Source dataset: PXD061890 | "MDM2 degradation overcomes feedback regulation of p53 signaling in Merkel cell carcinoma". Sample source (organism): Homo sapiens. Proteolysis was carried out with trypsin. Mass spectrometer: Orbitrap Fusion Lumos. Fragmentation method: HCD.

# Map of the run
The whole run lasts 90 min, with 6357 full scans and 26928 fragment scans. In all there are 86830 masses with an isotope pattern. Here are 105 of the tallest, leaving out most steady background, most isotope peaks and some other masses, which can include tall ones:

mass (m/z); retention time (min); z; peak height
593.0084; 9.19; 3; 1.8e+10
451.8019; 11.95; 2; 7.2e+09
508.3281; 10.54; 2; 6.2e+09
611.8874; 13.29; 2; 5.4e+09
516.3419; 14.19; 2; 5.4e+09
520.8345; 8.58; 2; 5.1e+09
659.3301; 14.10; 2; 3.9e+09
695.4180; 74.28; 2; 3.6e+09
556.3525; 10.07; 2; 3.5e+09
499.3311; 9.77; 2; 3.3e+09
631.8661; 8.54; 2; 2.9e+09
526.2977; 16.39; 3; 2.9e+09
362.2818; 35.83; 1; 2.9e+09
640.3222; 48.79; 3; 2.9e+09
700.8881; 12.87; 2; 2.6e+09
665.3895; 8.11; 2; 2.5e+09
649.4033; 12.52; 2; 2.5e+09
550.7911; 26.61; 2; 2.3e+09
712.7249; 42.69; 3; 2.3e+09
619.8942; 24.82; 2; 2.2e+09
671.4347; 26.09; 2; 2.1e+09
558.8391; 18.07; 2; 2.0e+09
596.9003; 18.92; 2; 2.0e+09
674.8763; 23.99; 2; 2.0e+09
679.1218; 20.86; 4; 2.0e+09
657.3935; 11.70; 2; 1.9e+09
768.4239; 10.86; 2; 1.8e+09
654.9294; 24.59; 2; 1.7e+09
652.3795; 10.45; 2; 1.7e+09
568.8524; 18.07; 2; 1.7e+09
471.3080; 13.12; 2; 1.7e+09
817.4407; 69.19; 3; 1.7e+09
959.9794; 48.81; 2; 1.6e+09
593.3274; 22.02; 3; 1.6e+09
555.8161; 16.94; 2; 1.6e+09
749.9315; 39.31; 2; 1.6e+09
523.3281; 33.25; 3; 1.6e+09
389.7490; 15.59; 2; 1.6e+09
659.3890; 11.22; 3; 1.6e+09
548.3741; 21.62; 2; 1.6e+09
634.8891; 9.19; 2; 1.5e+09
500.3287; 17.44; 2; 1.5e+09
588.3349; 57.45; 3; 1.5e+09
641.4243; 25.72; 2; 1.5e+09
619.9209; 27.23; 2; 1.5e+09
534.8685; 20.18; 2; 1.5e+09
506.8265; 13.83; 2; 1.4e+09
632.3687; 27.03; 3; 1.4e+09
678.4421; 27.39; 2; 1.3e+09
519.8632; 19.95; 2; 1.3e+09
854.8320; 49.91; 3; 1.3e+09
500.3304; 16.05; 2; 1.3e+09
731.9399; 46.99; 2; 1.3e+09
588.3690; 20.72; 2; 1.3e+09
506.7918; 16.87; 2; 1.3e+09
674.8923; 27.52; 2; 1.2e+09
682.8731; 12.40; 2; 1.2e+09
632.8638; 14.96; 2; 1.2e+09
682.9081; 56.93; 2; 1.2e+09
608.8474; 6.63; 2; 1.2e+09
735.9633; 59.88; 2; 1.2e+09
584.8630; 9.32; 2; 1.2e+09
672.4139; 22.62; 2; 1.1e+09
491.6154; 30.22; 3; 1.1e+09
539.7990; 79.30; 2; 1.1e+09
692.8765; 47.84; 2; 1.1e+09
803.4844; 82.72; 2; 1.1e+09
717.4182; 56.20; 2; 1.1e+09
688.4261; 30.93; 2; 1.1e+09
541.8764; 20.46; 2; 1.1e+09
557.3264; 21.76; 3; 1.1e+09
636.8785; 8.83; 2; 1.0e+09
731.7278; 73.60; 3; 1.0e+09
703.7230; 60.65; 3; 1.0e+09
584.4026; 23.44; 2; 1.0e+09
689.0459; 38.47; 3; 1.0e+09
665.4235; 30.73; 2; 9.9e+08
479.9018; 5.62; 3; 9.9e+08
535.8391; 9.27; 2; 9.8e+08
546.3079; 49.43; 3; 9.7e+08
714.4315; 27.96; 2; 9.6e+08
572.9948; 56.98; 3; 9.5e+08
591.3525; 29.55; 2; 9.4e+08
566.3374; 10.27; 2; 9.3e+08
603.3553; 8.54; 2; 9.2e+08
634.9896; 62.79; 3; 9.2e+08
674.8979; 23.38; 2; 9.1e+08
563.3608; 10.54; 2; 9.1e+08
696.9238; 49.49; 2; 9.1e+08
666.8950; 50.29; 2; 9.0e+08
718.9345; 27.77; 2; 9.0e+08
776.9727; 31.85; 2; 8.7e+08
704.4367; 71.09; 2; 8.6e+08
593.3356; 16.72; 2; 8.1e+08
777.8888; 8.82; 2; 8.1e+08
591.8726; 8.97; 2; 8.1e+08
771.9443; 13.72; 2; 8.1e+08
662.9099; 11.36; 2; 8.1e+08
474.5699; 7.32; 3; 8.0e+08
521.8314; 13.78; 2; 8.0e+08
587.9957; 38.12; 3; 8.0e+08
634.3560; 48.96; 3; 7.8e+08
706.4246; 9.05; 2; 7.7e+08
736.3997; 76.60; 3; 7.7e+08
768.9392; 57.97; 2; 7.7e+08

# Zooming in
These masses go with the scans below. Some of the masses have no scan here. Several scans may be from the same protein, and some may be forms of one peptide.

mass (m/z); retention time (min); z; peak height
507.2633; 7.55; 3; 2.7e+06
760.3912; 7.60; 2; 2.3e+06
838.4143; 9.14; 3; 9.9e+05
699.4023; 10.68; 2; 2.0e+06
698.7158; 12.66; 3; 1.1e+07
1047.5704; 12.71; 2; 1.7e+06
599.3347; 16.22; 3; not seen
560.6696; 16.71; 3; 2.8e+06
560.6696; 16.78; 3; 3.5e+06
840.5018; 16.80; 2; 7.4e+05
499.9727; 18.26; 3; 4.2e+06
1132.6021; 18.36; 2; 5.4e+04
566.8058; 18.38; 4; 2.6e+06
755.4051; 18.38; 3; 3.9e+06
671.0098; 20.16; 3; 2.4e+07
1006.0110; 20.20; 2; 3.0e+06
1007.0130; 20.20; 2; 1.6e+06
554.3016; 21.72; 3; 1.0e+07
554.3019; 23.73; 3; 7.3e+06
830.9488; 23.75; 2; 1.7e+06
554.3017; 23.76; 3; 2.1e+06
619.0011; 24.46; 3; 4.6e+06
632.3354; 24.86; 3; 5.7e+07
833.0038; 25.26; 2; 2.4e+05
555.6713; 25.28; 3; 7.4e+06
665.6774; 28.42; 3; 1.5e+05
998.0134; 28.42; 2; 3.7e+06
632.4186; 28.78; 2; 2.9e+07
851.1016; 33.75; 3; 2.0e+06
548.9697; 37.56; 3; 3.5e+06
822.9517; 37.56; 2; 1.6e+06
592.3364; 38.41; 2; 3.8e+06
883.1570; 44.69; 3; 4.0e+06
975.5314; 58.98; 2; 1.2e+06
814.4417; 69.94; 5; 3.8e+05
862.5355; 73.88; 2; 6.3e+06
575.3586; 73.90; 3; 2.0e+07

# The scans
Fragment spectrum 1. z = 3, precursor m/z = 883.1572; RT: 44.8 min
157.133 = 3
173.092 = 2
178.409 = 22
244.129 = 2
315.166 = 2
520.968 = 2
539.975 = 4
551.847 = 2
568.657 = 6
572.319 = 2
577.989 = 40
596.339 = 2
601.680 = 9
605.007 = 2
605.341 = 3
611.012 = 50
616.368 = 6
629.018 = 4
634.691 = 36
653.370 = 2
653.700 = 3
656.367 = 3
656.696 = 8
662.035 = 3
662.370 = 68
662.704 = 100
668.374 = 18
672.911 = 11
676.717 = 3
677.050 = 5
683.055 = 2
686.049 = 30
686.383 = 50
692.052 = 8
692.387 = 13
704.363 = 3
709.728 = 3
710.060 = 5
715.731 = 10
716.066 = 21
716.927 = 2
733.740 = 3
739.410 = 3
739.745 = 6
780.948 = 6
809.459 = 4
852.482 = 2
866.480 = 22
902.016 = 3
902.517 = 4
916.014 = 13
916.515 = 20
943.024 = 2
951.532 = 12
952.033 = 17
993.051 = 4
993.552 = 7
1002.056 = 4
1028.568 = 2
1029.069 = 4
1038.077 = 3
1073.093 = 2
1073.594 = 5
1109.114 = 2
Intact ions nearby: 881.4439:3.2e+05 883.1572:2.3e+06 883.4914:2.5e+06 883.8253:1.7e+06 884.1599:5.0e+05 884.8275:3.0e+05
Peaks accounted for: b4^2 = 551.847 | b5^2 = 616.368 | b6^2 = 672.911 | b8^2 = 780.948 | b9^2 = 809.459 | b10^2 = 866.480 | b11^2 = 916.014 | y11 = 916.515 | b12-NH3^2 = 943.024 | b12^2 = 951.532 | b12^2 13C = 952.033 | b13-H2O^2 = 993.051 | b13-NH3^2 = 993.552 | b13^2 = 1002.056 | b14-H2O^2 = 1028.568 | b14-NH3^2 = 1029.069 | b15^2 = 1073.093 | b15^2 13C = 1073.594
Peptide candidates:
- [TMTpro]-K[TMTpro]VEHEISEGNVATAAAAALAS | firm
From: SWI/SNF complex subunit SMARCC1 (SMARCC1, Q92922)

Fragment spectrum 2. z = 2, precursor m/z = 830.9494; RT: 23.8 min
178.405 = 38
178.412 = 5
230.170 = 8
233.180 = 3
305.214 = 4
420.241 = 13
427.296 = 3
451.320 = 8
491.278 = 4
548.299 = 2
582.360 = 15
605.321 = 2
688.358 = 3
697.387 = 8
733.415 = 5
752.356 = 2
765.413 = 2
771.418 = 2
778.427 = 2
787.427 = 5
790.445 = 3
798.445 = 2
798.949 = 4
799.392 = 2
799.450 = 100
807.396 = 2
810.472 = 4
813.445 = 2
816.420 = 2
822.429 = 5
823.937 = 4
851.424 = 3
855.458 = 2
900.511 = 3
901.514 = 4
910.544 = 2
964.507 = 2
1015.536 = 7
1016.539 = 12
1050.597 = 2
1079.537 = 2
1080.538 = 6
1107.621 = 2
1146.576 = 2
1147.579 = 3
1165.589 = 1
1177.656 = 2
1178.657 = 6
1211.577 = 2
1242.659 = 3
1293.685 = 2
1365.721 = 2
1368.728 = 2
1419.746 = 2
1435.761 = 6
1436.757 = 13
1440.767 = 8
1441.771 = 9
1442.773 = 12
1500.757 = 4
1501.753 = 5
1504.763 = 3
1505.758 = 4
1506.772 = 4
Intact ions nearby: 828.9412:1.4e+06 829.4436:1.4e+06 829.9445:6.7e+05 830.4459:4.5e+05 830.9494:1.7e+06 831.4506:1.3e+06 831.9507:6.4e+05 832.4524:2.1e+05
Peaks accounted for: cleaved tag = 305.214 | b1 = 420.241 | y1 = 451.320 | b2 = 491.278 | b3 = 548.299 | y2 = 582.360 | b4 = 605.321 | b5-CH4SO = 688.358 | y3 = 697.387 | b5 = 752.356 | b6-CH4SO = 787.427 | parent-CH4SO^2 = 798.949 | y4 = 810.472 | parent-NH3^2 = 822.429 | b6 = 851.424 | b7-CH4SO = 900.511 | b7 = 964.507 | b8-CH4SO = 1015.536 | b8 = 1079.537 | b9-CH4SO = 1146.576 | y9-CH4SO = 1177.656
Peptide candidates:
- [TMTpro]-DAGGM[Oxidation]VIDMK[TMTpro] | firm
From: Nuclear pore complex protein Nup214 (NUP214, P35658)

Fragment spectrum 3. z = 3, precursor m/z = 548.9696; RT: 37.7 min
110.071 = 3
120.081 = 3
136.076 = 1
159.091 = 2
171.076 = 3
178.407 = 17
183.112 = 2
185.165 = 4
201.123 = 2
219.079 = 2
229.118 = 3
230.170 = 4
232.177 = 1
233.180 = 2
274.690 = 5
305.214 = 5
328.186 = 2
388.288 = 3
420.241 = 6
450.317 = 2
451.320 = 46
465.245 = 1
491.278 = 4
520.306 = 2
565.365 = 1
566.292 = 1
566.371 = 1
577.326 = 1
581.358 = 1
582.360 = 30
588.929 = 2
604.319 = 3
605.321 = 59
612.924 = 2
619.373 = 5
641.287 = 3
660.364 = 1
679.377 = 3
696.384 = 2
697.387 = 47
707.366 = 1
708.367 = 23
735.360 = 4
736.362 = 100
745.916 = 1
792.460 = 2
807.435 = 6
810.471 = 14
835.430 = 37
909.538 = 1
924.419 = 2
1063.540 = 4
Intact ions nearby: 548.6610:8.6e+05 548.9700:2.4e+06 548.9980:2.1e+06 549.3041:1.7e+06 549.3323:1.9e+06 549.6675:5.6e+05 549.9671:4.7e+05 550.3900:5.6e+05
Relative to scan 2, this peptide measures about 16.00 Da lighter. The peaks in common include that scan's b1, b2, b4, y1, y2, y3 and y4. Moved by the same mass: that scan's b5 to 736.362, b6 to 835.430, b8 to 1063.540.
Peaks accounted for: int(ID-CO) = 201.123 | int(ID) = 229.118 | cleaved tag = 305.214 | int(VID) = 328.186 | b1 = 420.241 | y1 = 451.320 | b2 = 491.278 | a3 = 520.306 | a4 = 577.326 | y2 = 582.360 | b4 = 605.321 | y3-H2O = 679.377 | y3 = 697.387 | a5 = 708.367 | b5 = 736.362 | y4-H2O = 792.460 | a6 = 807.435 | y4 = 810.471 | b6 = 835.430 | y5 = 909.538 | b8 = 1063.540
Peptide candidates:
- [TMTpro]-DAGGMVIDMK[TMTpro] | firm
From: Nuclear pore complex protein Nup214 (NUP214, P35658)

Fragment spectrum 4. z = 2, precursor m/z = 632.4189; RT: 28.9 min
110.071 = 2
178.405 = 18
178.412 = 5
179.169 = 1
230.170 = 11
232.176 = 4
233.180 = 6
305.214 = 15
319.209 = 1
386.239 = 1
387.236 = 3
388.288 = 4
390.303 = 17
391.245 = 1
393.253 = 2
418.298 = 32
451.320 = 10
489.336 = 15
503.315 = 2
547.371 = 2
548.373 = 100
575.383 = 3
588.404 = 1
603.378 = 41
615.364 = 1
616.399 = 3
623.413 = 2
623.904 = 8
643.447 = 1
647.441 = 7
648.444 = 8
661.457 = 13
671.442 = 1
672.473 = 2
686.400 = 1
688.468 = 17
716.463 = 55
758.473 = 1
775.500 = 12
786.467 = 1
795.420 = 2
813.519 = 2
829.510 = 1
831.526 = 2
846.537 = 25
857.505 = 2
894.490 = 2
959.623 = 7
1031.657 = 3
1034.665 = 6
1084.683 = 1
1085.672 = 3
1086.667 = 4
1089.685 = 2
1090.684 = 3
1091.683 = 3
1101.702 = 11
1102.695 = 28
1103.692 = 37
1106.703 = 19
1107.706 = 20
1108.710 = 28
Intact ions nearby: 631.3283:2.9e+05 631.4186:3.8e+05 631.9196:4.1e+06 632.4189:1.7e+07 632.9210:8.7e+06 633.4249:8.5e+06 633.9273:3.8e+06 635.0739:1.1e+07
Peaks accounted for: cleaved tag = 305.214 | a1 = 390.303 | b1 = 418.298 | y1 = 451.320 | b2 = 489.336 | y2 = 548.373 | parent-H2O^2 = 623.413 | parent-NH3^2 = 623.904 | y3 = 647.441 | a5 = 688.468 | b5 = 716.463 | y5-NH3 = 758.473 | y5 = 775.500 | b6 = 813.519 | y6-NH3 = 829.510 | y6 = 846.537
Peptide candidates:
- [TMTpro]-LAGAVPK[TMTpro] | tentative
From: Isoform 2 of Unconventional myosin-XVB (MYO15B, Q96JP2-2), if the peptide is right

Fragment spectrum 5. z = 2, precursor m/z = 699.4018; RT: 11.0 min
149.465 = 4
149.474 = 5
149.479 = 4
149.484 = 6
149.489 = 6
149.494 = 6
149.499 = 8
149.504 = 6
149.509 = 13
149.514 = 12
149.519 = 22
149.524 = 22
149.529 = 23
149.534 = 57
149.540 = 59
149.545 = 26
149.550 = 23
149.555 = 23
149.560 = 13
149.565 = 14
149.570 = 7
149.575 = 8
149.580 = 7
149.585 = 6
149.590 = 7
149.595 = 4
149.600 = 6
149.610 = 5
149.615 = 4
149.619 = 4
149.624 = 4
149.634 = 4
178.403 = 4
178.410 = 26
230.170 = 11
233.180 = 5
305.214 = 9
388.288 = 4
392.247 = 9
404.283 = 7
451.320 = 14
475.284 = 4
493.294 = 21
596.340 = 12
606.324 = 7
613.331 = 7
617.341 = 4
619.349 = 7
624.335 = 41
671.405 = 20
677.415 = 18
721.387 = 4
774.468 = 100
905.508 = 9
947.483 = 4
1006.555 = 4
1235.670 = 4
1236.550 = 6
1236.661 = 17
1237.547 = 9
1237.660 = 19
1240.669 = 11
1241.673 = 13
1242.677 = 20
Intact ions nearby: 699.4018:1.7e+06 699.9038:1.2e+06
Peaks accounted for: cleaved tag = 305.214 | b1 = 392.247 | y1 = 451.320 | b2-H2O = 475.284 | b2 = 493.294 | a3 = 596.340 | b3-H2O = 606.324 | b3 = 624.335 | y3 = 677.415 | b4 = 721.387 | y4 = 774.468 | y5 = 905.508 | b6 = 947.483 | y6 = 1006.555
Peptide candidates:
- [TMTpro]-STMPPEK[TMTpro] | firm
From: Pre-mRNA-processing factor 17 (CDC40, O60508)

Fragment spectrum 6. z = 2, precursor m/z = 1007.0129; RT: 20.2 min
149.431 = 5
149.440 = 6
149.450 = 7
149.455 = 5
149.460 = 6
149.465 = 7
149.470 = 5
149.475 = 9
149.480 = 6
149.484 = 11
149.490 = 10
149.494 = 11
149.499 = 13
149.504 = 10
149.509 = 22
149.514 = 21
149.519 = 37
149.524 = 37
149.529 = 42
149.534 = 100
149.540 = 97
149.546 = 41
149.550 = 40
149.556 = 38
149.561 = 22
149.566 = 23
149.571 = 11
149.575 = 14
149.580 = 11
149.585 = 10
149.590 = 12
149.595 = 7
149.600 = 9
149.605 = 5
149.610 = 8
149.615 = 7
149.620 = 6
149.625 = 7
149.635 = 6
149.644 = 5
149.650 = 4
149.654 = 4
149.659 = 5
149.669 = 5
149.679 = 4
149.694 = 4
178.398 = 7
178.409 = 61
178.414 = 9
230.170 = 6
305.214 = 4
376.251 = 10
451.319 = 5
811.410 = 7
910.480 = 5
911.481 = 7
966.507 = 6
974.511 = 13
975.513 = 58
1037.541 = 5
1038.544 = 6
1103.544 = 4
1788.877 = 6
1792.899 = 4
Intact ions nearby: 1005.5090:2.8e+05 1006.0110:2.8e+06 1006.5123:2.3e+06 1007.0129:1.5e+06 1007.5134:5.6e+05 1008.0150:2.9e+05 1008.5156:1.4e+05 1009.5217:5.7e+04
Peaks accounted for: cleaved tag = 305.214 | b1 = 376.251 | y1 = 451.319 | b4 = 811.410 | b5 = 910.480 | b5 13C = 911.481 | y7-CH4SO = 1037.541 | y7-CH4SO 13C = 1038.544
Peptide candidates:
- [TMTpro]-AC[Carbamidomethyl]FQVGTSEEM[Oxidation]K[TMTpro] isolated at M+2 | speculative
From: Nuclear pore complex protein Nup214 (NUP214, P35658), if the peptide is right

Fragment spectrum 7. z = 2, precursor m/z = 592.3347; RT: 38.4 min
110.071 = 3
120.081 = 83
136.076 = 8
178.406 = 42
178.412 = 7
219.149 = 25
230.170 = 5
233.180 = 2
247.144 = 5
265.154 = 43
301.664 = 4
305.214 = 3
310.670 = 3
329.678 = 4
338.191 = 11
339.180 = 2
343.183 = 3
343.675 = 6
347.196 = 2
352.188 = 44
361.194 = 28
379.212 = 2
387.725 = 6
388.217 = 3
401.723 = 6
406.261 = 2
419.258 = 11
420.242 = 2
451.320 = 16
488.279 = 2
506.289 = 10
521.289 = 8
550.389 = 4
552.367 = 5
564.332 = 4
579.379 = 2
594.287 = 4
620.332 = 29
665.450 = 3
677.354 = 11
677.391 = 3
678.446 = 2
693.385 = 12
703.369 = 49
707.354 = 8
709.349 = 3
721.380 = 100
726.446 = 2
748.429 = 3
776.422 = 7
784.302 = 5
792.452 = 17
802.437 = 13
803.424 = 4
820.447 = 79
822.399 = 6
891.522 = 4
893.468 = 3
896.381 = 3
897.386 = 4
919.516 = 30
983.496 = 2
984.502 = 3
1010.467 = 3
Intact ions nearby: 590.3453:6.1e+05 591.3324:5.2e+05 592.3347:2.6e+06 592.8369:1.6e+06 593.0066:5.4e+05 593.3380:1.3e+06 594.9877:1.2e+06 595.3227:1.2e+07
Peaks accounted for: immonium F = 120.081 | y2-H2O = 247.144 | y2 = 265.154 | cleaved tag = 305.214 | b1 = 419.258 | b2-H2O = 488.279 | b2 = 506.289 | b3 = 620.332 | a4 = 693.385 | b4-H2O = 703.369 | b4 = 721.380 | a5 = 792.452 | b5-H2O = 802.437 | b5-NH3 = 803.424 | b5 = 820.447 | a6 = 891.522 | b6 = 919.516
Peptide candidates:
- [TMTpro]-NSNTVVFV | firm
From: TOX high mobility group box family member 4 (TOX4, O94842)

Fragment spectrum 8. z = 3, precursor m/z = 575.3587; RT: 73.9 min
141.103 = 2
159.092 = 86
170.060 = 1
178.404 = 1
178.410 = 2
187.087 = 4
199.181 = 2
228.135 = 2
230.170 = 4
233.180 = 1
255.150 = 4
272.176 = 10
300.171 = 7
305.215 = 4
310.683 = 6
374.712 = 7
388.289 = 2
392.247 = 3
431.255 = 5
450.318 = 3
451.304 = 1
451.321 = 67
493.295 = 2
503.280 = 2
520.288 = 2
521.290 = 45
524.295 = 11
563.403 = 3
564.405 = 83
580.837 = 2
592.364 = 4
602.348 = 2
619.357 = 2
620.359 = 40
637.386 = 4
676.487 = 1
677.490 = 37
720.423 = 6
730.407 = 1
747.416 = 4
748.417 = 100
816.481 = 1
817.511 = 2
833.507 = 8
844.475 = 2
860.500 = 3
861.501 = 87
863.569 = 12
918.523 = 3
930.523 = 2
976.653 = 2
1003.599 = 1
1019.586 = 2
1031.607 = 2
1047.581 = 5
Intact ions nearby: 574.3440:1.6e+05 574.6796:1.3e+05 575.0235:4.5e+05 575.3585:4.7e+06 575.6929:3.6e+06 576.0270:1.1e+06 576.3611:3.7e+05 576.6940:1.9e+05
Peaks accounted for: immonium W = 159.092 | int(VQ) = 228.135 | int(LW-CO) = 272.176 | int(LW) = 300.171 | cleaved tag = 305.215 | b1 = 392.247 | y1 = 451.321 | a2 = 493.295 | b2-H2O = 503.280 | b2 = 521.290 | y2 = 564.405 | a3 = 592.364 | b3-H2O = 602.348 | b3 = 620.359 | y3 = 677.490 | a4 = 720.423 | b4-H2O = 730.407 | b4 = 748.417 | a5 = 833.507 | b5-NH3 = 844.475 | b5 = 861.501 | y4 = 863.569 | y5 = 976.653 | a6 = 1019.586 | b6 = 1047.581
Peptide candidates:
- [TMTpro]-SEVQLWLLK[TMTpro] | firm
From: Nuclear receptor coactivator 7 (NCOA7, Q8NI08)

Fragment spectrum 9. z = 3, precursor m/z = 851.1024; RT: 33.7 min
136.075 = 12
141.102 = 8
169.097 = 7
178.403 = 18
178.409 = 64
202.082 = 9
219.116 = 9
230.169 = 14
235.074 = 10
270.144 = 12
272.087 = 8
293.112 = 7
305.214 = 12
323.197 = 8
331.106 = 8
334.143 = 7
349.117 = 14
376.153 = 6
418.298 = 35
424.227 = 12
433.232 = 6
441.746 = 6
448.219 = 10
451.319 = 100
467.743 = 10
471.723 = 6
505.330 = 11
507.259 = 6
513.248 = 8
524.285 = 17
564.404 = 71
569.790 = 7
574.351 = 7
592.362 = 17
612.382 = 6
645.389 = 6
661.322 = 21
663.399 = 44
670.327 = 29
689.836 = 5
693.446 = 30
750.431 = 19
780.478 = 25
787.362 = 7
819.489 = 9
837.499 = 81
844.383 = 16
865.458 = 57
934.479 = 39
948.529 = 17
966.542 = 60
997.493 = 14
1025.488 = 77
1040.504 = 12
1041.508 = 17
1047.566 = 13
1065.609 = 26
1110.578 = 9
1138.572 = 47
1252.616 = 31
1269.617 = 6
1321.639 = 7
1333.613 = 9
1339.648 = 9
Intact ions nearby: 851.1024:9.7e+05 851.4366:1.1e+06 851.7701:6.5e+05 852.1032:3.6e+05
Peaks accounted for: int(NS) = 202.082 | int(SM[Oxidation]) = 235.074 | cleaved tag = 305.214 | int(NSM[Oxidation]-H2O) = 331.106 | int(SM[Oxidation]V) = 334.143 | int(NSM[Oxidation]) = 349.117 | int(M[Oxidation]VE) = 376.153 | b1 = 418.298 | y1 = 451.319 | b2 = 505.330 | y2 = 564.404 | b3-H2O = 574.351 | b3 = 592.362 | b4-H2O = 645.389 | b4 = 663.399 | y3 = 693.446 | b5 = 750.431 | y4 = 780.478 | y5-H2O = 819.489 | y5 = 837.499 | b6 = 865.458 | y6-H2O = 948.529 | y6 = 966.542 | a7 = 997.493 | b7 = 1025.488 | y7 = 1065.609 | a8 = 1110.578 | b8 = 1138.572 | b9 = 1252.616 | b10-H2O = 1321.639 | b10 = 1339.648
Peptide candidates:
- [TMTpro]-ISSASDC[Carbamidomethyl]INSM[Oxidation]VEGSELK[TMTpro] | firm
From: Inactive phospholipase C-like protein 2 (PLCL2, Q9UPR0)

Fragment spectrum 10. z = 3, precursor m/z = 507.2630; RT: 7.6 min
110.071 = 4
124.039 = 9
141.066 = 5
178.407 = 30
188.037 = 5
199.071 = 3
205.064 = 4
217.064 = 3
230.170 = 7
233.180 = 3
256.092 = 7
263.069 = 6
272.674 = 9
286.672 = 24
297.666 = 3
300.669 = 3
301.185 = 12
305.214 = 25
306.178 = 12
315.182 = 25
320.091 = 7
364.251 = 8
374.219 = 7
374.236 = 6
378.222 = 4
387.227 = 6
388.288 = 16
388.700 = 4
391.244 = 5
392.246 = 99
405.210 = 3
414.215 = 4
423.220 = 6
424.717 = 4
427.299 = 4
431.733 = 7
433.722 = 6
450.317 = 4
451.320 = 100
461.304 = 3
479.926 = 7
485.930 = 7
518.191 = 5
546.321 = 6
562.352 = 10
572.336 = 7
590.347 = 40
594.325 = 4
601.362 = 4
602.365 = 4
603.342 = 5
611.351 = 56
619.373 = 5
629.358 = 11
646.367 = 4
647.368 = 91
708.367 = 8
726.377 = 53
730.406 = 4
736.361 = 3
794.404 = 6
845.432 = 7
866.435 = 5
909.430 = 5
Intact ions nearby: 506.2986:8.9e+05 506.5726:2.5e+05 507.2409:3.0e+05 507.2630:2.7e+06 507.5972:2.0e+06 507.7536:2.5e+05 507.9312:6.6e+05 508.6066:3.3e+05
Peaks accounted for: int(GM[Oxidation]) = 205.064 | int(M[Oxidation]D) = 263.069 | y2-NH3^2 = 297.666 | cleaved tag = 305.214 | y2^2 = 306.178 | int(GM[Oxidation]D) = 320.091 | a1 = 364.251 | b1 = 392.246 | y1 = 451.320 | a2 = 461.304 | parent-CH4SO^3 = 485.930 | int(PTGM[Oxidation]D) = 518.191 | a3 = 562.352 | b3-H2O = 572.336 | b3 = 590.347 | y2-NH3 = 594.325 | y2 = 611.351 | a4 = 619.373 | b4-H2O = 629.358 | b4 = 647.368 | y3-H2O = 708.367 | y3 = 726.377 | b5-CH4SO = 730.406 | b5 = 794.404 | b6-CH4SO = 845.432 | y5-CH4SO = 866.435 | b6 = 909.430
Peptide candidates:
- [TMTpro]-SPTGM[Oxidation]DC[Carbamidomethyl]K[TMTpro] | firm
From: Protein FAM221A (FAM221A, A4D161)

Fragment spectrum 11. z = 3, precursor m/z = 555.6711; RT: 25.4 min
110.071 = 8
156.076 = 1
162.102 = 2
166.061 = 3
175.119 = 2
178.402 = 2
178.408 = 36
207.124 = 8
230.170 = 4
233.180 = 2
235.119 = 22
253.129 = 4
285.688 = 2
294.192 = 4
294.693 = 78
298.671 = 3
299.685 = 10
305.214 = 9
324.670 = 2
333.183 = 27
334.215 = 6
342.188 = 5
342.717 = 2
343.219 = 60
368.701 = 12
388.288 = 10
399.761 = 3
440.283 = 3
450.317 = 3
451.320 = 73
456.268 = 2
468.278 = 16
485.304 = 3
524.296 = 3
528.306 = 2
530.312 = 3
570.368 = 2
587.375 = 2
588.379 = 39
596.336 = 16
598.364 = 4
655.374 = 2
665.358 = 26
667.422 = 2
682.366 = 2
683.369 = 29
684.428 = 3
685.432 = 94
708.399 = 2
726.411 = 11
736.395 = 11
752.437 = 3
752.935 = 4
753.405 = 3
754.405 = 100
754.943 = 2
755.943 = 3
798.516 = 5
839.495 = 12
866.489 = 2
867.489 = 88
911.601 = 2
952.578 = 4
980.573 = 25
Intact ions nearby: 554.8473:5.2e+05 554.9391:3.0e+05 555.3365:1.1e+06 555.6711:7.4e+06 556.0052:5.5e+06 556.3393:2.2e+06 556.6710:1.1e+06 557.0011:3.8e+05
Peaks accounted for: immonium H = 110.071 | int(PH-CO) = 207.124 | int(PH) = 235.119 | y2^2 = 294.693 | cleaved tag = 305.214 | y3^2 = 343.219 | y4^2 = 399.761 | a1 = 440.283 | y1 = 451.320 | b1 = 468.278 | y2-H2O = 570.368 | y2 = 588.379 | b2 = 596.336 | a3 = 655.374 | b3-H2O = 665.358 | y3-H2O = 667.422 | b3 = 683.369 | y3 = 685.432 | a4 = 726.411 | b4-H2O = 736.395 | b4 = 754.405 | y4 = 798.516 | a5 = 839.495 | b5 = 867.489 | y5 = 911.601 | a6 = 952.578 | b6 = 980.573
Peptide candidates:
- [TMTpro]-YQSALLPHK[TMTpro] | firm
From: Transmembrane protein 126A (TMEM126A, Q9H061)

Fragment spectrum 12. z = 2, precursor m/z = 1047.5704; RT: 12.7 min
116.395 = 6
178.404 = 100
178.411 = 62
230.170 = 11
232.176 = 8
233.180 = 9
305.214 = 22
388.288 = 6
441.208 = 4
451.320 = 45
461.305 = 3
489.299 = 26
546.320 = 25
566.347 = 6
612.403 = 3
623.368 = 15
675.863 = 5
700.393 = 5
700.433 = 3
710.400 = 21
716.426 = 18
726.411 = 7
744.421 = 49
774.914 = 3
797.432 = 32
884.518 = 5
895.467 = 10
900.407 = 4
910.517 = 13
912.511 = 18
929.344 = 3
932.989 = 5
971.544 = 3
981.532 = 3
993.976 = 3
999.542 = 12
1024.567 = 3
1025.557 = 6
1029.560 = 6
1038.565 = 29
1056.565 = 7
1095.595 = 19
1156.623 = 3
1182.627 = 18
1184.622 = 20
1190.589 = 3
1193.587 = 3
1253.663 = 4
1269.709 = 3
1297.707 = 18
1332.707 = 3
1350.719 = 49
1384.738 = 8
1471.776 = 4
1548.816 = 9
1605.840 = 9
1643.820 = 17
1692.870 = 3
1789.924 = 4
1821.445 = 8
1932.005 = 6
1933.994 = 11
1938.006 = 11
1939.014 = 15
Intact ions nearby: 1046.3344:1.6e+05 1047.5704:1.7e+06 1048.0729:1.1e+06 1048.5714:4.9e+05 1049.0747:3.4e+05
Peaks accounted for: cleaved tag = 305.214 | int(PASGQ) = 441.208 | y1 = 451.320 | a2 = 461.305 | b2 = 489.299 | b3 = 546.320 | y2 = 566.347 | y3 = 623.368 | y11^2 = 675.863 | y4 = 710.400 | a5 = 716.426 | b5-H2O = 726.411 | b5 = 744.421 | y13^2 = 774.914 | y5 = 797.432 | a7 = 884.518 | y6 = 910.517 | b7 = 912.511 | a8 = 971.544 | b8-H2O = 981.532 | b8 = 999.542 | y7 = 1038.565 | b9 = 1056.565 | y8 = 1095.595 | a10 = 1156.623 | y9 = 1182.627 | b10 = 1184.622 | y10 = 1253.663 | a11 = 1269.709 | b11 = 1297.707 | y11-H2O = 1332.707 | y11 = 1350.719 | b12 = 1384.738 | b13 = 1471.776 | y13 = 1548.816 | y14 = 1605.840 | b15 = 1643.820 | y15 = 1692.870
Peptide candidates:
- [TMTpro]-PSGPTPASGQLSSGDK[TMTpro] | firm
From: Nuclear pore complex protein Nup214 (NUP214, P35658)

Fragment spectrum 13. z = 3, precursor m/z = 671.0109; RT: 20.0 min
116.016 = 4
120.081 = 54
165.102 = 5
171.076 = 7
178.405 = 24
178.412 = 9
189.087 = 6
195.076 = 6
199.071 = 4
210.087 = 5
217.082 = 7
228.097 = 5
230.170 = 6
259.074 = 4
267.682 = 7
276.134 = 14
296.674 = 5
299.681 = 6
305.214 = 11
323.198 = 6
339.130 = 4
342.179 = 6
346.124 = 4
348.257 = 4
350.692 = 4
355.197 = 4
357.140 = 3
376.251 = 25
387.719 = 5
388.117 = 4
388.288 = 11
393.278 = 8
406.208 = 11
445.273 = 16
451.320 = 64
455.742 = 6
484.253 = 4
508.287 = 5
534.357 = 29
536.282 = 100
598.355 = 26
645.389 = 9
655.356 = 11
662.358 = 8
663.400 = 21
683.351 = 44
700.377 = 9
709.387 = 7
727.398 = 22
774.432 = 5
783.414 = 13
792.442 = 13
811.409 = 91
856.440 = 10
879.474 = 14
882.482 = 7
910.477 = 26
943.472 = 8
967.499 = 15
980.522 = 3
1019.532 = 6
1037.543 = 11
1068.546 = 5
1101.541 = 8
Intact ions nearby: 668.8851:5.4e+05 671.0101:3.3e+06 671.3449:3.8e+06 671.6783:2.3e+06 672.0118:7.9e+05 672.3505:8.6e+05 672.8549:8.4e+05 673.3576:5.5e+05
Peaks accounted for: immonium F = 120.081 | int(TS-H2O) = 171.076 | int(TS) = 189.087 | int(SE-H2O) = 199.071 | int(SE) = 217.082 | y2-CH4SO^2 = 267.682 | int(FQ) = 276.134 | y2^2 = 299.681 | cleaved tag = 305.214 | int(SEE) = 346.124 | a1 = 348.257 | y3-H2O^2 = 355.197 | b1 = 376.251 | y1 = 451.320 | a2 = 508.287 | y2-CH4SO = 534.357 | b2 = 536.282 | y2 = 598.355 | a3 = 655.356 | y3-CH4SO = 663.400 | b3 = 683.351 | y3-H2O = 709.387 | y3 = 727.398 | a4 = 783.414 | y4-CH4SO = 792.442 | b4 = 811.409 | y4 = 856.440 | y5-CH4SO = 879.474 | a5 = 882.482 | b5 = 910.477 | y5 = 943.472 | b6 = 967.499 | y6-CH4SO = 980.522 | y7-CH4SO = 1037.543 | b7 = 1068.546 | y7 = 1101.541
Peptide candidates:
- [TMTpro]-AC[Carbamidomethyl]FQVGTSEEM[Oxidation]K[TMTpro] | firm
From: Nuclear pore complex protein Nup214 (NUP214, P35658)

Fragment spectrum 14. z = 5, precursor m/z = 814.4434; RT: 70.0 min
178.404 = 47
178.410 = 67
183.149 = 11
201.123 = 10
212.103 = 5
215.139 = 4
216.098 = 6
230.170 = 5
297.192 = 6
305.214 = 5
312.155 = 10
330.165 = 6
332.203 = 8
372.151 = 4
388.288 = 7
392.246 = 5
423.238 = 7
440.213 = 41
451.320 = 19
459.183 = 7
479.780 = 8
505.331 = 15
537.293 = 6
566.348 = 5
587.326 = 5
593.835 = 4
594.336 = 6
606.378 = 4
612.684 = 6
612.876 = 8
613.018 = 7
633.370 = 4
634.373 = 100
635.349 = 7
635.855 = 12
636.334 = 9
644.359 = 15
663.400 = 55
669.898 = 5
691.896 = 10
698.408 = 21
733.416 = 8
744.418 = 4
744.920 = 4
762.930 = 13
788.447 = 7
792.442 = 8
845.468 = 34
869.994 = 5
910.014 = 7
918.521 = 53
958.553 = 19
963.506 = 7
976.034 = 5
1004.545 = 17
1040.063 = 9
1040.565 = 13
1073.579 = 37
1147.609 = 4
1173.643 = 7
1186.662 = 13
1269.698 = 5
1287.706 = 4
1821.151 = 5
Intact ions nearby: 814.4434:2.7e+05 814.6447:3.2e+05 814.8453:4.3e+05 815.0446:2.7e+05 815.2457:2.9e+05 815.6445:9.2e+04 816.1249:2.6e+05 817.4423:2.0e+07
Peaks accounted for: int(LS) = 201.123 | int(PGG) = 212.103 | int(IT) = 215.139 | int(SQ) = 216.098 | cleaved tag = 305.214 | int(DIT-H2O) = 312.155 | int(DIT) = 330.165 | y3^2 = 332.203 | int(QAGD) = 372.151 | b1 = 392.246 | int(PGGID) = 440.213 | y1 = 451.320 | b2 = 505.331 | y2 = 566.348 | a3 = 606.378 | y11^3 = 612.684 | y5^2 = 612.876 | y11^3 13C = 613.018 | b3 = 634.373 | y3 = 663.400 | y6^2 = 669.898 | y7^2 = 698.408 | int(EGNK[TMTpro]) = 733.416 | y8^2 = 762.930 | b5 = 788.447 | y4 = 792.442 | b6 = 845.468 | y10^2 = 869.994 | y11-NH3^2 = 910.014 | y11^2 = 918.521 | b7 = 958.553 | y12^2 = 976.034 | y13^2 = 1004.545 | y14^2 = 1040.063 | y14^2 13C = 1040.565 | b8 = 1073.579 | y16^2 = 1147.609 | b9 = 1186.662 | b10-H2O = 1269.698 | b10 = 1287.706
Peptide candidates:
- [TMTpro]-SIEPGGIDITLSSSLSQAGDPITEGNK[TMTpro]EPDK[TMTpro] | firm
From: Nuclear receptor coactivator 7 (NCOA7, Q8NI08)

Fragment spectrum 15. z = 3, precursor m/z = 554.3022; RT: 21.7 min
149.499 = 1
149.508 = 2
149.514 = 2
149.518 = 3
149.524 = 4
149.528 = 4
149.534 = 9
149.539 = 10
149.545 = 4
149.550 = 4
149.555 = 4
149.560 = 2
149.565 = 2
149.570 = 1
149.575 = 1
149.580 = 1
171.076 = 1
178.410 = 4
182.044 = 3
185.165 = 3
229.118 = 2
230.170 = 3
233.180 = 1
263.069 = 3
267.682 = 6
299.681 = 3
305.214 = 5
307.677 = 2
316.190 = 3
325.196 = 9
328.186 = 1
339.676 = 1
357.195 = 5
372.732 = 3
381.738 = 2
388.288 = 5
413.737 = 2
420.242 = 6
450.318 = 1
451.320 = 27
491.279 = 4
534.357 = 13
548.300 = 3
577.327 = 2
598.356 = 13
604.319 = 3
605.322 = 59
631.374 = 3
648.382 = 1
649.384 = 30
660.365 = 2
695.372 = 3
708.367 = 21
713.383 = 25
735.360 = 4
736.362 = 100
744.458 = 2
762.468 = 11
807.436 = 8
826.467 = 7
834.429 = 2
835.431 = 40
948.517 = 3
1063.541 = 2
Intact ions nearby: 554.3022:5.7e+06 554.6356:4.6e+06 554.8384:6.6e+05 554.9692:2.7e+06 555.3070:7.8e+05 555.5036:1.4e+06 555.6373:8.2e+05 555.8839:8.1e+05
The same neutral mass as scan 2, at another charge, but 2 min earlier. A modification may sit on another residue here, which would move the fragments between the two sites. Recurring here: that scan's b1, b2, b3, b4 and y1.
Peaks accounted for: int(ID) = 229.118 | int(DM[Oxidation]) = 263.069 | y2-CH4SO^2 = 267.682 | y2^2 = 299.681 | cleaved tag = 305.214 | y3-CH4SO^2 = 325.196 | int(VID) = 328.186 | y3^2 = 357.195 | y4-CH4SO^2 = 381.738 | y4^2 = 413.737 | b1 = 420.242 | y1 = 451.320 | b2 = 491.279 | y2-CH4SO = 534.357 | b3 = 548.300 | a4 = 577.327 | y2 = 598.356 | b4 = 605.322 | y3-CH4SO = 649.384 | y3-H2O = 695.372 | a5 = 708.367 | y3 = 713.383 | b5 = 736.362 | y4-CH4SO = 762.468 | a6 = 807.436 | y4 = 826.467 | b6 = 835.431 | b7 = 948.517 | b8 = 1063.541
Peptide candidates:
- [TMTpro]-DAGGMVIDM[Oxidation]K[TMTpro] | firm
From: Nuclear pore complex protein Nup214 (NUP214, P35658)

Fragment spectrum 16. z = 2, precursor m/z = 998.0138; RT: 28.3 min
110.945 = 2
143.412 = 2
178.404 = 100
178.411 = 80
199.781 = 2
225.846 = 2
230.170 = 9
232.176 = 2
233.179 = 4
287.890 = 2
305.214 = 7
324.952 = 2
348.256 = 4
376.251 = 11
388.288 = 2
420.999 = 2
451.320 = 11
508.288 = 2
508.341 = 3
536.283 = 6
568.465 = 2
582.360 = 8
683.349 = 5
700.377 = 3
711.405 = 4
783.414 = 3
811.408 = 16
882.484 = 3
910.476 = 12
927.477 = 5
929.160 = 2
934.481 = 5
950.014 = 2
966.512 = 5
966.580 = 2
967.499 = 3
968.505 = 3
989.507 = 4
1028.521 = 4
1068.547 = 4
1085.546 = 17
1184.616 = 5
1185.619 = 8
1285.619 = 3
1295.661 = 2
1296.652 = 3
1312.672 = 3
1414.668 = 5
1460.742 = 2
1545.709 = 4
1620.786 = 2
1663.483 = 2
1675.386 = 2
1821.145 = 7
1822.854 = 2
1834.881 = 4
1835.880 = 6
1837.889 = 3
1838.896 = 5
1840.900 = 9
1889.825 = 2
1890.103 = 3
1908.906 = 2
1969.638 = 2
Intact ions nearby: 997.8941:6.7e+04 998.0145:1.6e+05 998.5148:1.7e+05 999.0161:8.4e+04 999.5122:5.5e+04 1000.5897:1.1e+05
Compared with scan 13, the neutral mass is about 16.00 Da lighter. Shared peaks include that scan's b1, b2, b3, b4, b5, b6, b7 and y1. Shifted by that mass: scan 13's y2 to 582.360, y3 to 711.405, y5 to 927.477, y7 to 1085.546.
Peaks accounted for: cleaved tag = 305.214 | a1 = 348.256 | b1 = 376.251 | y1 = 451.320 | a2 = 508.288 | b2 = 536.283 | y2 = 582.360 | b3 = 683.349 | y3 = 711.405 | a4 = 783.414 | b4 = 811.408 | a5 = 882.484 | b5 = 910.476 | y5 = 927.477 | b6 = 967.499 | parent-NH3^2 = 989.507 | y6 = 1028.521 | b7 = 1068.547 | y7 = 1085.546 | y8 = 1184.616 | y9 = 1312.672
Peptide candidates:
- [TMTpro]-AC[Carbamidomethyl]FQVGTSEEMK[TMTpro] | firm
From: Nuclear pore complex protein Nup214 (NUP214, P35658)

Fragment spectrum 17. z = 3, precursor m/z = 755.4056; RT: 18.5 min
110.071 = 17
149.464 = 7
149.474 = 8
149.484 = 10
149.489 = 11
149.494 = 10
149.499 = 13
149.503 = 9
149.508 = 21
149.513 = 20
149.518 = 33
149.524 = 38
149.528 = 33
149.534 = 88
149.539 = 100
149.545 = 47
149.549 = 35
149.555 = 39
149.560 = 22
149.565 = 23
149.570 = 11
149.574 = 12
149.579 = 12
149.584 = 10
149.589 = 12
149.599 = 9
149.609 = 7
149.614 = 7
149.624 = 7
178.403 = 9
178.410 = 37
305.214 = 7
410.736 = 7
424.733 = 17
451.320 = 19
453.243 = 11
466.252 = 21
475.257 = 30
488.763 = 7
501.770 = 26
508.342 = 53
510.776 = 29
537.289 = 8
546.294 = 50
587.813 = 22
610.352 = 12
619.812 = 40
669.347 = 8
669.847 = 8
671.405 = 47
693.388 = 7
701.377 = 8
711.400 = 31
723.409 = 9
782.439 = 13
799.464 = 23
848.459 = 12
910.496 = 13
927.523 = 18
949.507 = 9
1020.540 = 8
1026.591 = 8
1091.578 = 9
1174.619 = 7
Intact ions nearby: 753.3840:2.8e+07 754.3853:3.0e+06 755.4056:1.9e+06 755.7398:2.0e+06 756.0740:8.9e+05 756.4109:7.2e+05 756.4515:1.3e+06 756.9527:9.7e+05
Peaks accounted for: immonium H = 110.071 | cleaved tag = 305.214 | b5^2 = 424.733 | y1 = 451.320 | b6-H2O^2 = 466.252 | b6^2 = 475.257 | b7-H2O^2 = 501.770 | y2 = 508.342 | b7^2 = 510.776 | b8-H2O^2 = 537.289 | b8^2 = 546.294 | b3 = 610.352 | b9^2 = 619.812 | b10^2 = 669.347 | b10^2 13C = 669.847 | y3 = 671.405 | b4-H2O = 693.388 | b4 = 711.400 | y4-NH3 = 782.439 | y4 = 799.464 | b5 = 848.459 | y5-NH3 = 910.496 | y5 = 927.523 | b6 = 949.507 | b7 = 1020.540 | y6 = 1026.591 | b8 = 1091.578 | b9-CH4SO = 1174.619
Peptide candidates:
- [TMTpro]-SFATHTAAM[Oxidation]VQQYGK[TMTpro] | firm
From: Nuclear receptor coactivator 7 (NCOA7, Q8NI08)

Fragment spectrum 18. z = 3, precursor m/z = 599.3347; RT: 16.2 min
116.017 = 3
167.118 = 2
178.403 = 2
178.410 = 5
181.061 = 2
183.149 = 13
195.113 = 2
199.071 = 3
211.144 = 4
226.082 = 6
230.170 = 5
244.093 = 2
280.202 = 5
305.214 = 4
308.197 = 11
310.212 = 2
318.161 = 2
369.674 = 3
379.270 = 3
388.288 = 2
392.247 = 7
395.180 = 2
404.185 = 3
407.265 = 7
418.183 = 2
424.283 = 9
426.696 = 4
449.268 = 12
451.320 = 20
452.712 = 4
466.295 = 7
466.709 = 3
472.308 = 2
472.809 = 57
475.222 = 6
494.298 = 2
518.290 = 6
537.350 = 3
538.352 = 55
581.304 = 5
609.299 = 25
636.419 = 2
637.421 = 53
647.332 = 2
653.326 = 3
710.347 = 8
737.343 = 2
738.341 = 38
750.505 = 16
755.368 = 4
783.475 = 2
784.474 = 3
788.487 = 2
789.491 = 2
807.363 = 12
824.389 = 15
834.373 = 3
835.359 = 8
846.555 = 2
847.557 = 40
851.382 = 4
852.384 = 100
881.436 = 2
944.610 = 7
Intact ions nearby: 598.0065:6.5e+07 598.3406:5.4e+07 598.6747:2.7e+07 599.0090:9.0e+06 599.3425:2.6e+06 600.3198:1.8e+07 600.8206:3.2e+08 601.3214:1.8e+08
Peaks accounted for: int(PP-CO) = 167.118 | int(PI-CO) = 183.149 | int(PP) = 195.113 | int(PI) = 211.144 | int(EN-H2O) = 226.082 | int(EN) = 244.093 | cleaved tag = 305.214 | int(PPI) = 308.197 | y3-H2O^2 = 310.212 | b1 = 392.247 | int(PPIV) = 407.265 | y5^2 = 424.283 | b2 = 449.268 | y1 = 451.320 | y6^2 = 472.809 | int(PPIVS) = 494.298 | y2 = 538.352 | a3 = 581.304 | b3 = 609.299 | y3 = 637.421 | a4 = 710.347 | b4 = 738.341 | y4 = 750.505 | a5 = 824.389 | b5-H2O = 834.373 | b5-NH3 = 835.359 | y5 = 847.557 | b5 = 852.384 | y6 = 944.610
Peptide candidates:
- [TMTpro]-SGC[Carbamidomethyl]ENPPIVSK[TMTpro] | firm
From: TOX high mobility group box family member 4 (TOX4, O94842)

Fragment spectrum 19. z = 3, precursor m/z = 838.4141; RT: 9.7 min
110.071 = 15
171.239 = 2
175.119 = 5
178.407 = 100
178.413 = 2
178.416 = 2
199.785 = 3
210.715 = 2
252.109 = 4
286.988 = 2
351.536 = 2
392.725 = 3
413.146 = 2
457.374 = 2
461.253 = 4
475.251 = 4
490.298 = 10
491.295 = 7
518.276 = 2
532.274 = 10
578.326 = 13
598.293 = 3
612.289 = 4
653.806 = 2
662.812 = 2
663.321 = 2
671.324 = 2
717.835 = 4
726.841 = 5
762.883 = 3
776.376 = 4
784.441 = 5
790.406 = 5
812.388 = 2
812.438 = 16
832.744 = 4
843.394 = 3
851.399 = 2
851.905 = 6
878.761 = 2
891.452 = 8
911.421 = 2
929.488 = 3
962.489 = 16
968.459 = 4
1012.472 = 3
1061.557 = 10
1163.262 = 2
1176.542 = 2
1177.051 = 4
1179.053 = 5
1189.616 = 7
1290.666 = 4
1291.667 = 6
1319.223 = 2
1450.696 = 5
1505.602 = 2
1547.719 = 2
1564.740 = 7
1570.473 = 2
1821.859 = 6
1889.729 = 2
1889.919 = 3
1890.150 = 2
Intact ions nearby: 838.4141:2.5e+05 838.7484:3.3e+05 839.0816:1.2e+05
Peaks accounted for: immonium H = 110.071 | y1 = 175.119 | int(HN) = 252.109 | b5^2 = 475.251 | y4 = 490.298 | b1 = 491.295 | b6^2 = 532.274 | b2 = 578.326 | b7^2 = 612.289 | b8-H2O^2 = 653.806 | b8^2 = 662.812 | b9-H2O^2 = 717.835 | b9^2 = 726.841 | b10^2 = 776.376 | a4 = 784.441 | y7 = 790.406 | b4 = 812.438 | parent-NH3^3 = 832.744 | y15^2 = 851.399 | y8 = 891.452 | y16-NH3^2 = 911.421 | y9 = 962.489 | y17^2 = 968.459 | b15^2 = 1012.472 | y10 = 1061.557 | y11 = 1189.616 | y12 = 1290.666 | y12 13C = 1291.667 | y13 = 1450.696 | y14-NH3 = 1547.719 | y14 = 1564.740
Peptide candidates:
- [TMTpro]-WSPHHNC[Carbamidomethyl]TQVATANDTTLR | firm
From: EARP and GARP complex-interacting protein 1 (EIPR1, Q53HC9)

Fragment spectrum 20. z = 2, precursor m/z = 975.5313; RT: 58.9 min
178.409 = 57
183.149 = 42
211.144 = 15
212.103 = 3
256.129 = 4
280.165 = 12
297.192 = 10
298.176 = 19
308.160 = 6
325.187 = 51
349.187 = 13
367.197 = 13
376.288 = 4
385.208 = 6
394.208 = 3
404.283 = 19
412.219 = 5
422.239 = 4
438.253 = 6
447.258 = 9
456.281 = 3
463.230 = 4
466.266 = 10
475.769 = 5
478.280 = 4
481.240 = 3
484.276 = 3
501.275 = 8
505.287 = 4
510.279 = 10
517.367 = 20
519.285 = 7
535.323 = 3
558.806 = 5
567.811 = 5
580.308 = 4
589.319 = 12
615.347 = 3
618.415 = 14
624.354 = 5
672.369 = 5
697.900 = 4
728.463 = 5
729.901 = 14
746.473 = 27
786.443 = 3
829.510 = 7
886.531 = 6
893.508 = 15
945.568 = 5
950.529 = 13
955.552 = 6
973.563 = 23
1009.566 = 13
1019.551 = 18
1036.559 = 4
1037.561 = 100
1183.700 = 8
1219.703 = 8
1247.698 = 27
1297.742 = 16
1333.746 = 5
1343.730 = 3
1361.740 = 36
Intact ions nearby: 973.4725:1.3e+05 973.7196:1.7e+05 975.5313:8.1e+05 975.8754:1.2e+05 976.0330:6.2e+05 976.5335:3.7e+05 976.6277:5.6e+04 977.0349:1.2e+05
Peaks accounted for: int(SPL-H2O) = 280.165 | int(SPL) = 298.176 | int(PLN) = 325.187 | a1 = 376.288 | int(PISS) = 385.208 | b1 = 404.283 | int(SPLN) = 412.219 | int(PLNP) = 422.239 | int(PISSV) = 484.276 | b2 = 517.367 | int(PLNPI) = 535.323 | y6 = 589.319 | b3 = 618.415 | b4-H2O = 728.463 | b4 = 746.473 | b5-CH4SO = 829.510 | b6-CH4SO = 886.531 | b5 = 893.508 | b6 = 950.529 | b7-CH4SO = 973.563 | a7 = 1009.566 | b7-H2O = 1019.551 | b7 = 1037.561 | b9-CH4SO = 1183.700 | a9 = 1219.703 | b9 = 1247.698 | b10-CH4SO = 1297.742 | a10 = 1333.746 | b10-H2O = 1343.730 | b10 = 1361.740
Peptide candidates:
- [TMTpro]-VLTQM[Oxidation]GSPLNPISSVS | firm
From: Mothers against decapentaplegic homolog 5 (SMAD5, Q99717)

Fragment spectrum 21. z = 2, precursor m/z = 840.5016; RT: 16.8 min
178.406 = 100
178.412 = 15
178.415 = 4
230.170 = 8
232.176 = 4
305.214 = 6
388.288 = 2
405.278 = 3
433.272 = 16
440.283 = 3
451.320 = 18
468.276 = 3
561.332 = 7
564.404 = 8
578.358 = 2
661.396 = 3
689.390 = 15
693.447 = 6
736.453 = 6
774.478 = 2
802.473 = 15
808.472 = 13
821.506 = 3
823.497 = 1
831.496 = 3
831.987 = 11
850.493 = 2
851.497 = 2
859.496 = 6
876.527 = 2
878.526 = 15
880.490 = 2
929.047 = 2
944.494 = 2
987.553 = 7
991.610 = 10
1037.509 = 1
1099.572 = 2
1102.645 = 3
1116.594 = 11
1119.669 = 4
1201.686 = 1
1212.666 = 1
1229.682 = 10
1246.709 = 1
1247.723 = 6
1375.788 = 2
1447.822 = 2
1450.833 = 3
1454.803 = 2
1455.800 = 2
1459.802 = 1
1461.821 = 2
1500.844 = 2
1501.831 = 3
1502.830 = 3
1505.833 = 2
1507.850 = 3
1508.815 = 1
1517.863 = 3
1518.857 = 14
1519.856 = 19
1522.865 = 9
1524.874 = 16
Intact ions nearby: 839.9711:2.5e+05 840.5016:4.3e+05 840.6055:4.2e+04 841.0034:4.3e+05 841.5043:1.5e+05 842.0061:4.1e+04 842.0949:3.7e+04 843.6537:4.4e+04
Peaks accounted for: cleaved tag = 305.214 | a1 = 405.278 | b1 = 433.272 | y1 = 451.320 | b2 = 561.332 | y2 = 564.404 | a3 = 661.396 | b3 = 689.390 | y3 = 693.447 | a4 = 774.478 | b4 = 802.473 | y4 = 821.506 | parent-H2O^2 = 831.496 | parent-NH3^2 = 831.987 | b5 = 859.496 | y5 = 878.526 | b6 = 987.553 | y6 = 991.610 | b7-NH3 = 1099.572 | y7-NH3 = 1102.645 | b7 = 1116.594 | y7 = 1119.669 | a8 = 1201.686 | b8 = 1229.682 | y8 = 1247.723
Peptide candidates:
- [TMTpro]-QQQLGQELK[TMTpro] | firm
From: Transcription factor E2F2 (E2F2, Q14209)

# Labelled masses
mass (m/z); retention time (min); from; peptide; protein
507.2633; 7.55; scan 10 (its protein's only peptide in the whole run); [TMTpro]-SPTGM[Oxidation]DC[Carbamidomethyl]K[TMTpro]; FAM221A (rests on one peptide)
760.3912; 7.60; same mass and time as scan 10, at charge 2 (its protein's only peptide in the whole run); [TMTpro]-SPTGM[Oxidation]DC[Carbamidomethyl]K[TMTpro]; FAM221A (rests on one peptide)
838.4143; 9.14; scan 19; [TMTpro]-WSPHHNC[Carbamidomethyl]TQVATANDTTLR; EIPR1
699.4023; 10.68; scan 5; [TMTpro]-STMPPEK[TMTpro]; CDC40
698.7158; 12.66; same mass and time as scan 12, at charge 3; [TMTpro]-PSGPTPASGQLSSGDK[TMTpro]; NUP214
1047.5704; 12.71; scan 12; [TMTpro]-PSGPTPASGQLSSGDK[TMTpro]; NUP214
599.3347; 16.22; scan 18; [TMTpro]-SGC[Carbamidomethyl]ENPPIVSK[TMTpro]; TOX4
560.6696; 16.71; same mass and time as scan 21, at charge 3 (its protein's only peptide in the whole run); [TMTpro]-QQQLGQELK[TMTpro]; E2F2 (rests on one peptide)
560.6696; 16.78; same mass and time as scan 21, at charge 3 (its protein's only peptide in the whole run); [TMTpro]-QQQLGQELK[TMTpro]; E2F2 (rests on one peptide)
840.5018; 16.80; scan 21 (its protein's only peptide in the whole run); [TMTpro]-QQQLGQELK[TMTpro]; E2F2 (rests on one peptide)
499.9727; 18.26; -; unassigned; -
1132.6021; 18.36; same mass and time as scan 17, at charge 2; [TMTpro]-SFATHTAAM[Oxidation]VQQYGK[TMTpro]; NCOA7
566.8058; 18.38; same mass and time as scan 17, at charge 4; [TMTpro]-SFATHTAAM[Oxidation]VQQYGK[TMTpro]; NCOA7
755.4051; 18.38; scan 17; [TMTpro]-SFATHTAAM[Oxidation]VQQYGK[TMTpro]; NCOA7
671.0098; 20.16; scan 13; [TMTpro]-AC[Carbamidomethyl]FQVGTSEEM[Oxidation]K[TMTpro]; NUP214
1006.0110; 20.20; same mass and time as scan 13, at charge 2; [TMTpro]-AC[Carbamidomethyl]FQVGTSEEM[Oxidation]K[TMTpro]; NUP214
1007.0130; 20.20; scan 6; [TMTpro]-AC[Carbamidomethyl]FQVGTSEEM[Oxidation]K[TMTpro] isolated at M+2 (only a guess); NUP214, if the peptide is right
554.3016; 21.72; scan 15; [TMTpro]-DAGGMVIDM[Oxidation]K[TMTpro]; NUP214
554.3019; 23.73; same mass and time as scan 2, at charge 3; [TMTpro]-DAGGM[Oxidation]VIDMK[TMTpro]; NUP214
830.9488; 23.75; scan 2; [TMTpro]-DAGGM[Oxidation]VIDMK[TMTpro]; NUP214
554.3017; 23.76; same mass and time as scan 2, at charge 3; [TMTpro]-DAGGM[Oxidation]VIDMK[TMTpro]; NUP214
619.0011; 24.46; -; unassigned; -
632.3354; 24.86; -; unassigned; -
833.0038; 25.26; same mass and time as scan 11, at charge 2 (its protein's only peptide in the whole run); [TMTpro]-YQSALLPHK[TMTpro]; TMEM126A (rests on one peptide)
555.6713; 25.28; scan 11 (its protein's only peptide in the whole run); [TMTpro]-YQSALLPHK[TMTpro]; TMEM126A (rests on one peptide)
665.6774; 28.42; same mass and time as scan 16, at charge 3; [TMTpro]-AC[Carbamidomethyl]FQVGTSEEMK[TMTpro]; NUP214
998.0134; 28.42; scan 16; [TMTpro]-AC[Carbamidomethyl]FQVGTSEEMK[TMTpro]; NUP214
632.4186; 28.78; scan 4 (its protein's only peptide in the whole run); [TMTpro]-LAGAVPK[TMTpro] (uncertain); MYO15B, if the peptide is right (rests on one peptide)
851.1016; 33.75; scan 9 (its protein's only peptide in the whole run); [TMTpro]-ISSASDC[Carbamidomethyl]INSM[Oxidation]VEGSELK[TMTpro]; PLCL2 (rests on one peptide)
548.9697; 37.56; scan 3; [TMTpro]-DAGGMVIDMK[TMTpro]; NUP214
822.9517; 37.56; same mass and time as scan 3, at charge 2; [TMTpro]-DAGGMVIDMK[TMTpro]; NUP214
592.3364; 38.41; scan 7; [TMTpro]-NSNTVVFV; TOX4
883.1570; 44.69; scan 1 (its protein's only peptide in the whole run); [TMTpro]-K[TMTpro]VEHEISEGNVATAAAAALAS; SMARCC1 (rests on one peptide)
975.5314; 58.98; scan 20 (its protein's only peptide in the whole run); [TMTpro]-VLTQM[Oxidation]GSPLNPISSVS; SMAD5 (rests on one peptide)
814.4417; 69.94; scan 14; [TMTpro]-SIEPGGIDITLSSSLSQAGDPITEGNK[TMTpro]EPDK[TMTpro]; NCOA7
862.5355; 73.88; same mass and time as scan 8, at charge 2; [TMTpro]-SEVQLWLLK[TMTpro]; NCOA7
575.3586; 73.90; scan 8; [TMTpro]-SEVQLWLLK[TMTpro]; NCOA7

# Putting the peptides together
- Scans 2, 3, 12, 13, 15 and 16: 3 peptides of Nuclear pore complex protein Nup214 (NUP214, P35658). These scans cover residues 147-156, 727-738 and 1174-1189 of its 2090 residues. Scan 6 may belong here too.
- Scans 7 and 18: 2 peptides of TOX high mobility group box family member 4 (TOX4, O94842). These scans cover residues 575-585 and 613-620 of its 621 residues.
- Scans 8, 14 and 17: 3 peptides of Nuclear receptor coactivator 7 (NCOA7, Q8NI08). These scans cover residues 550-580, 627-635 and 670-684 of its 942 residues.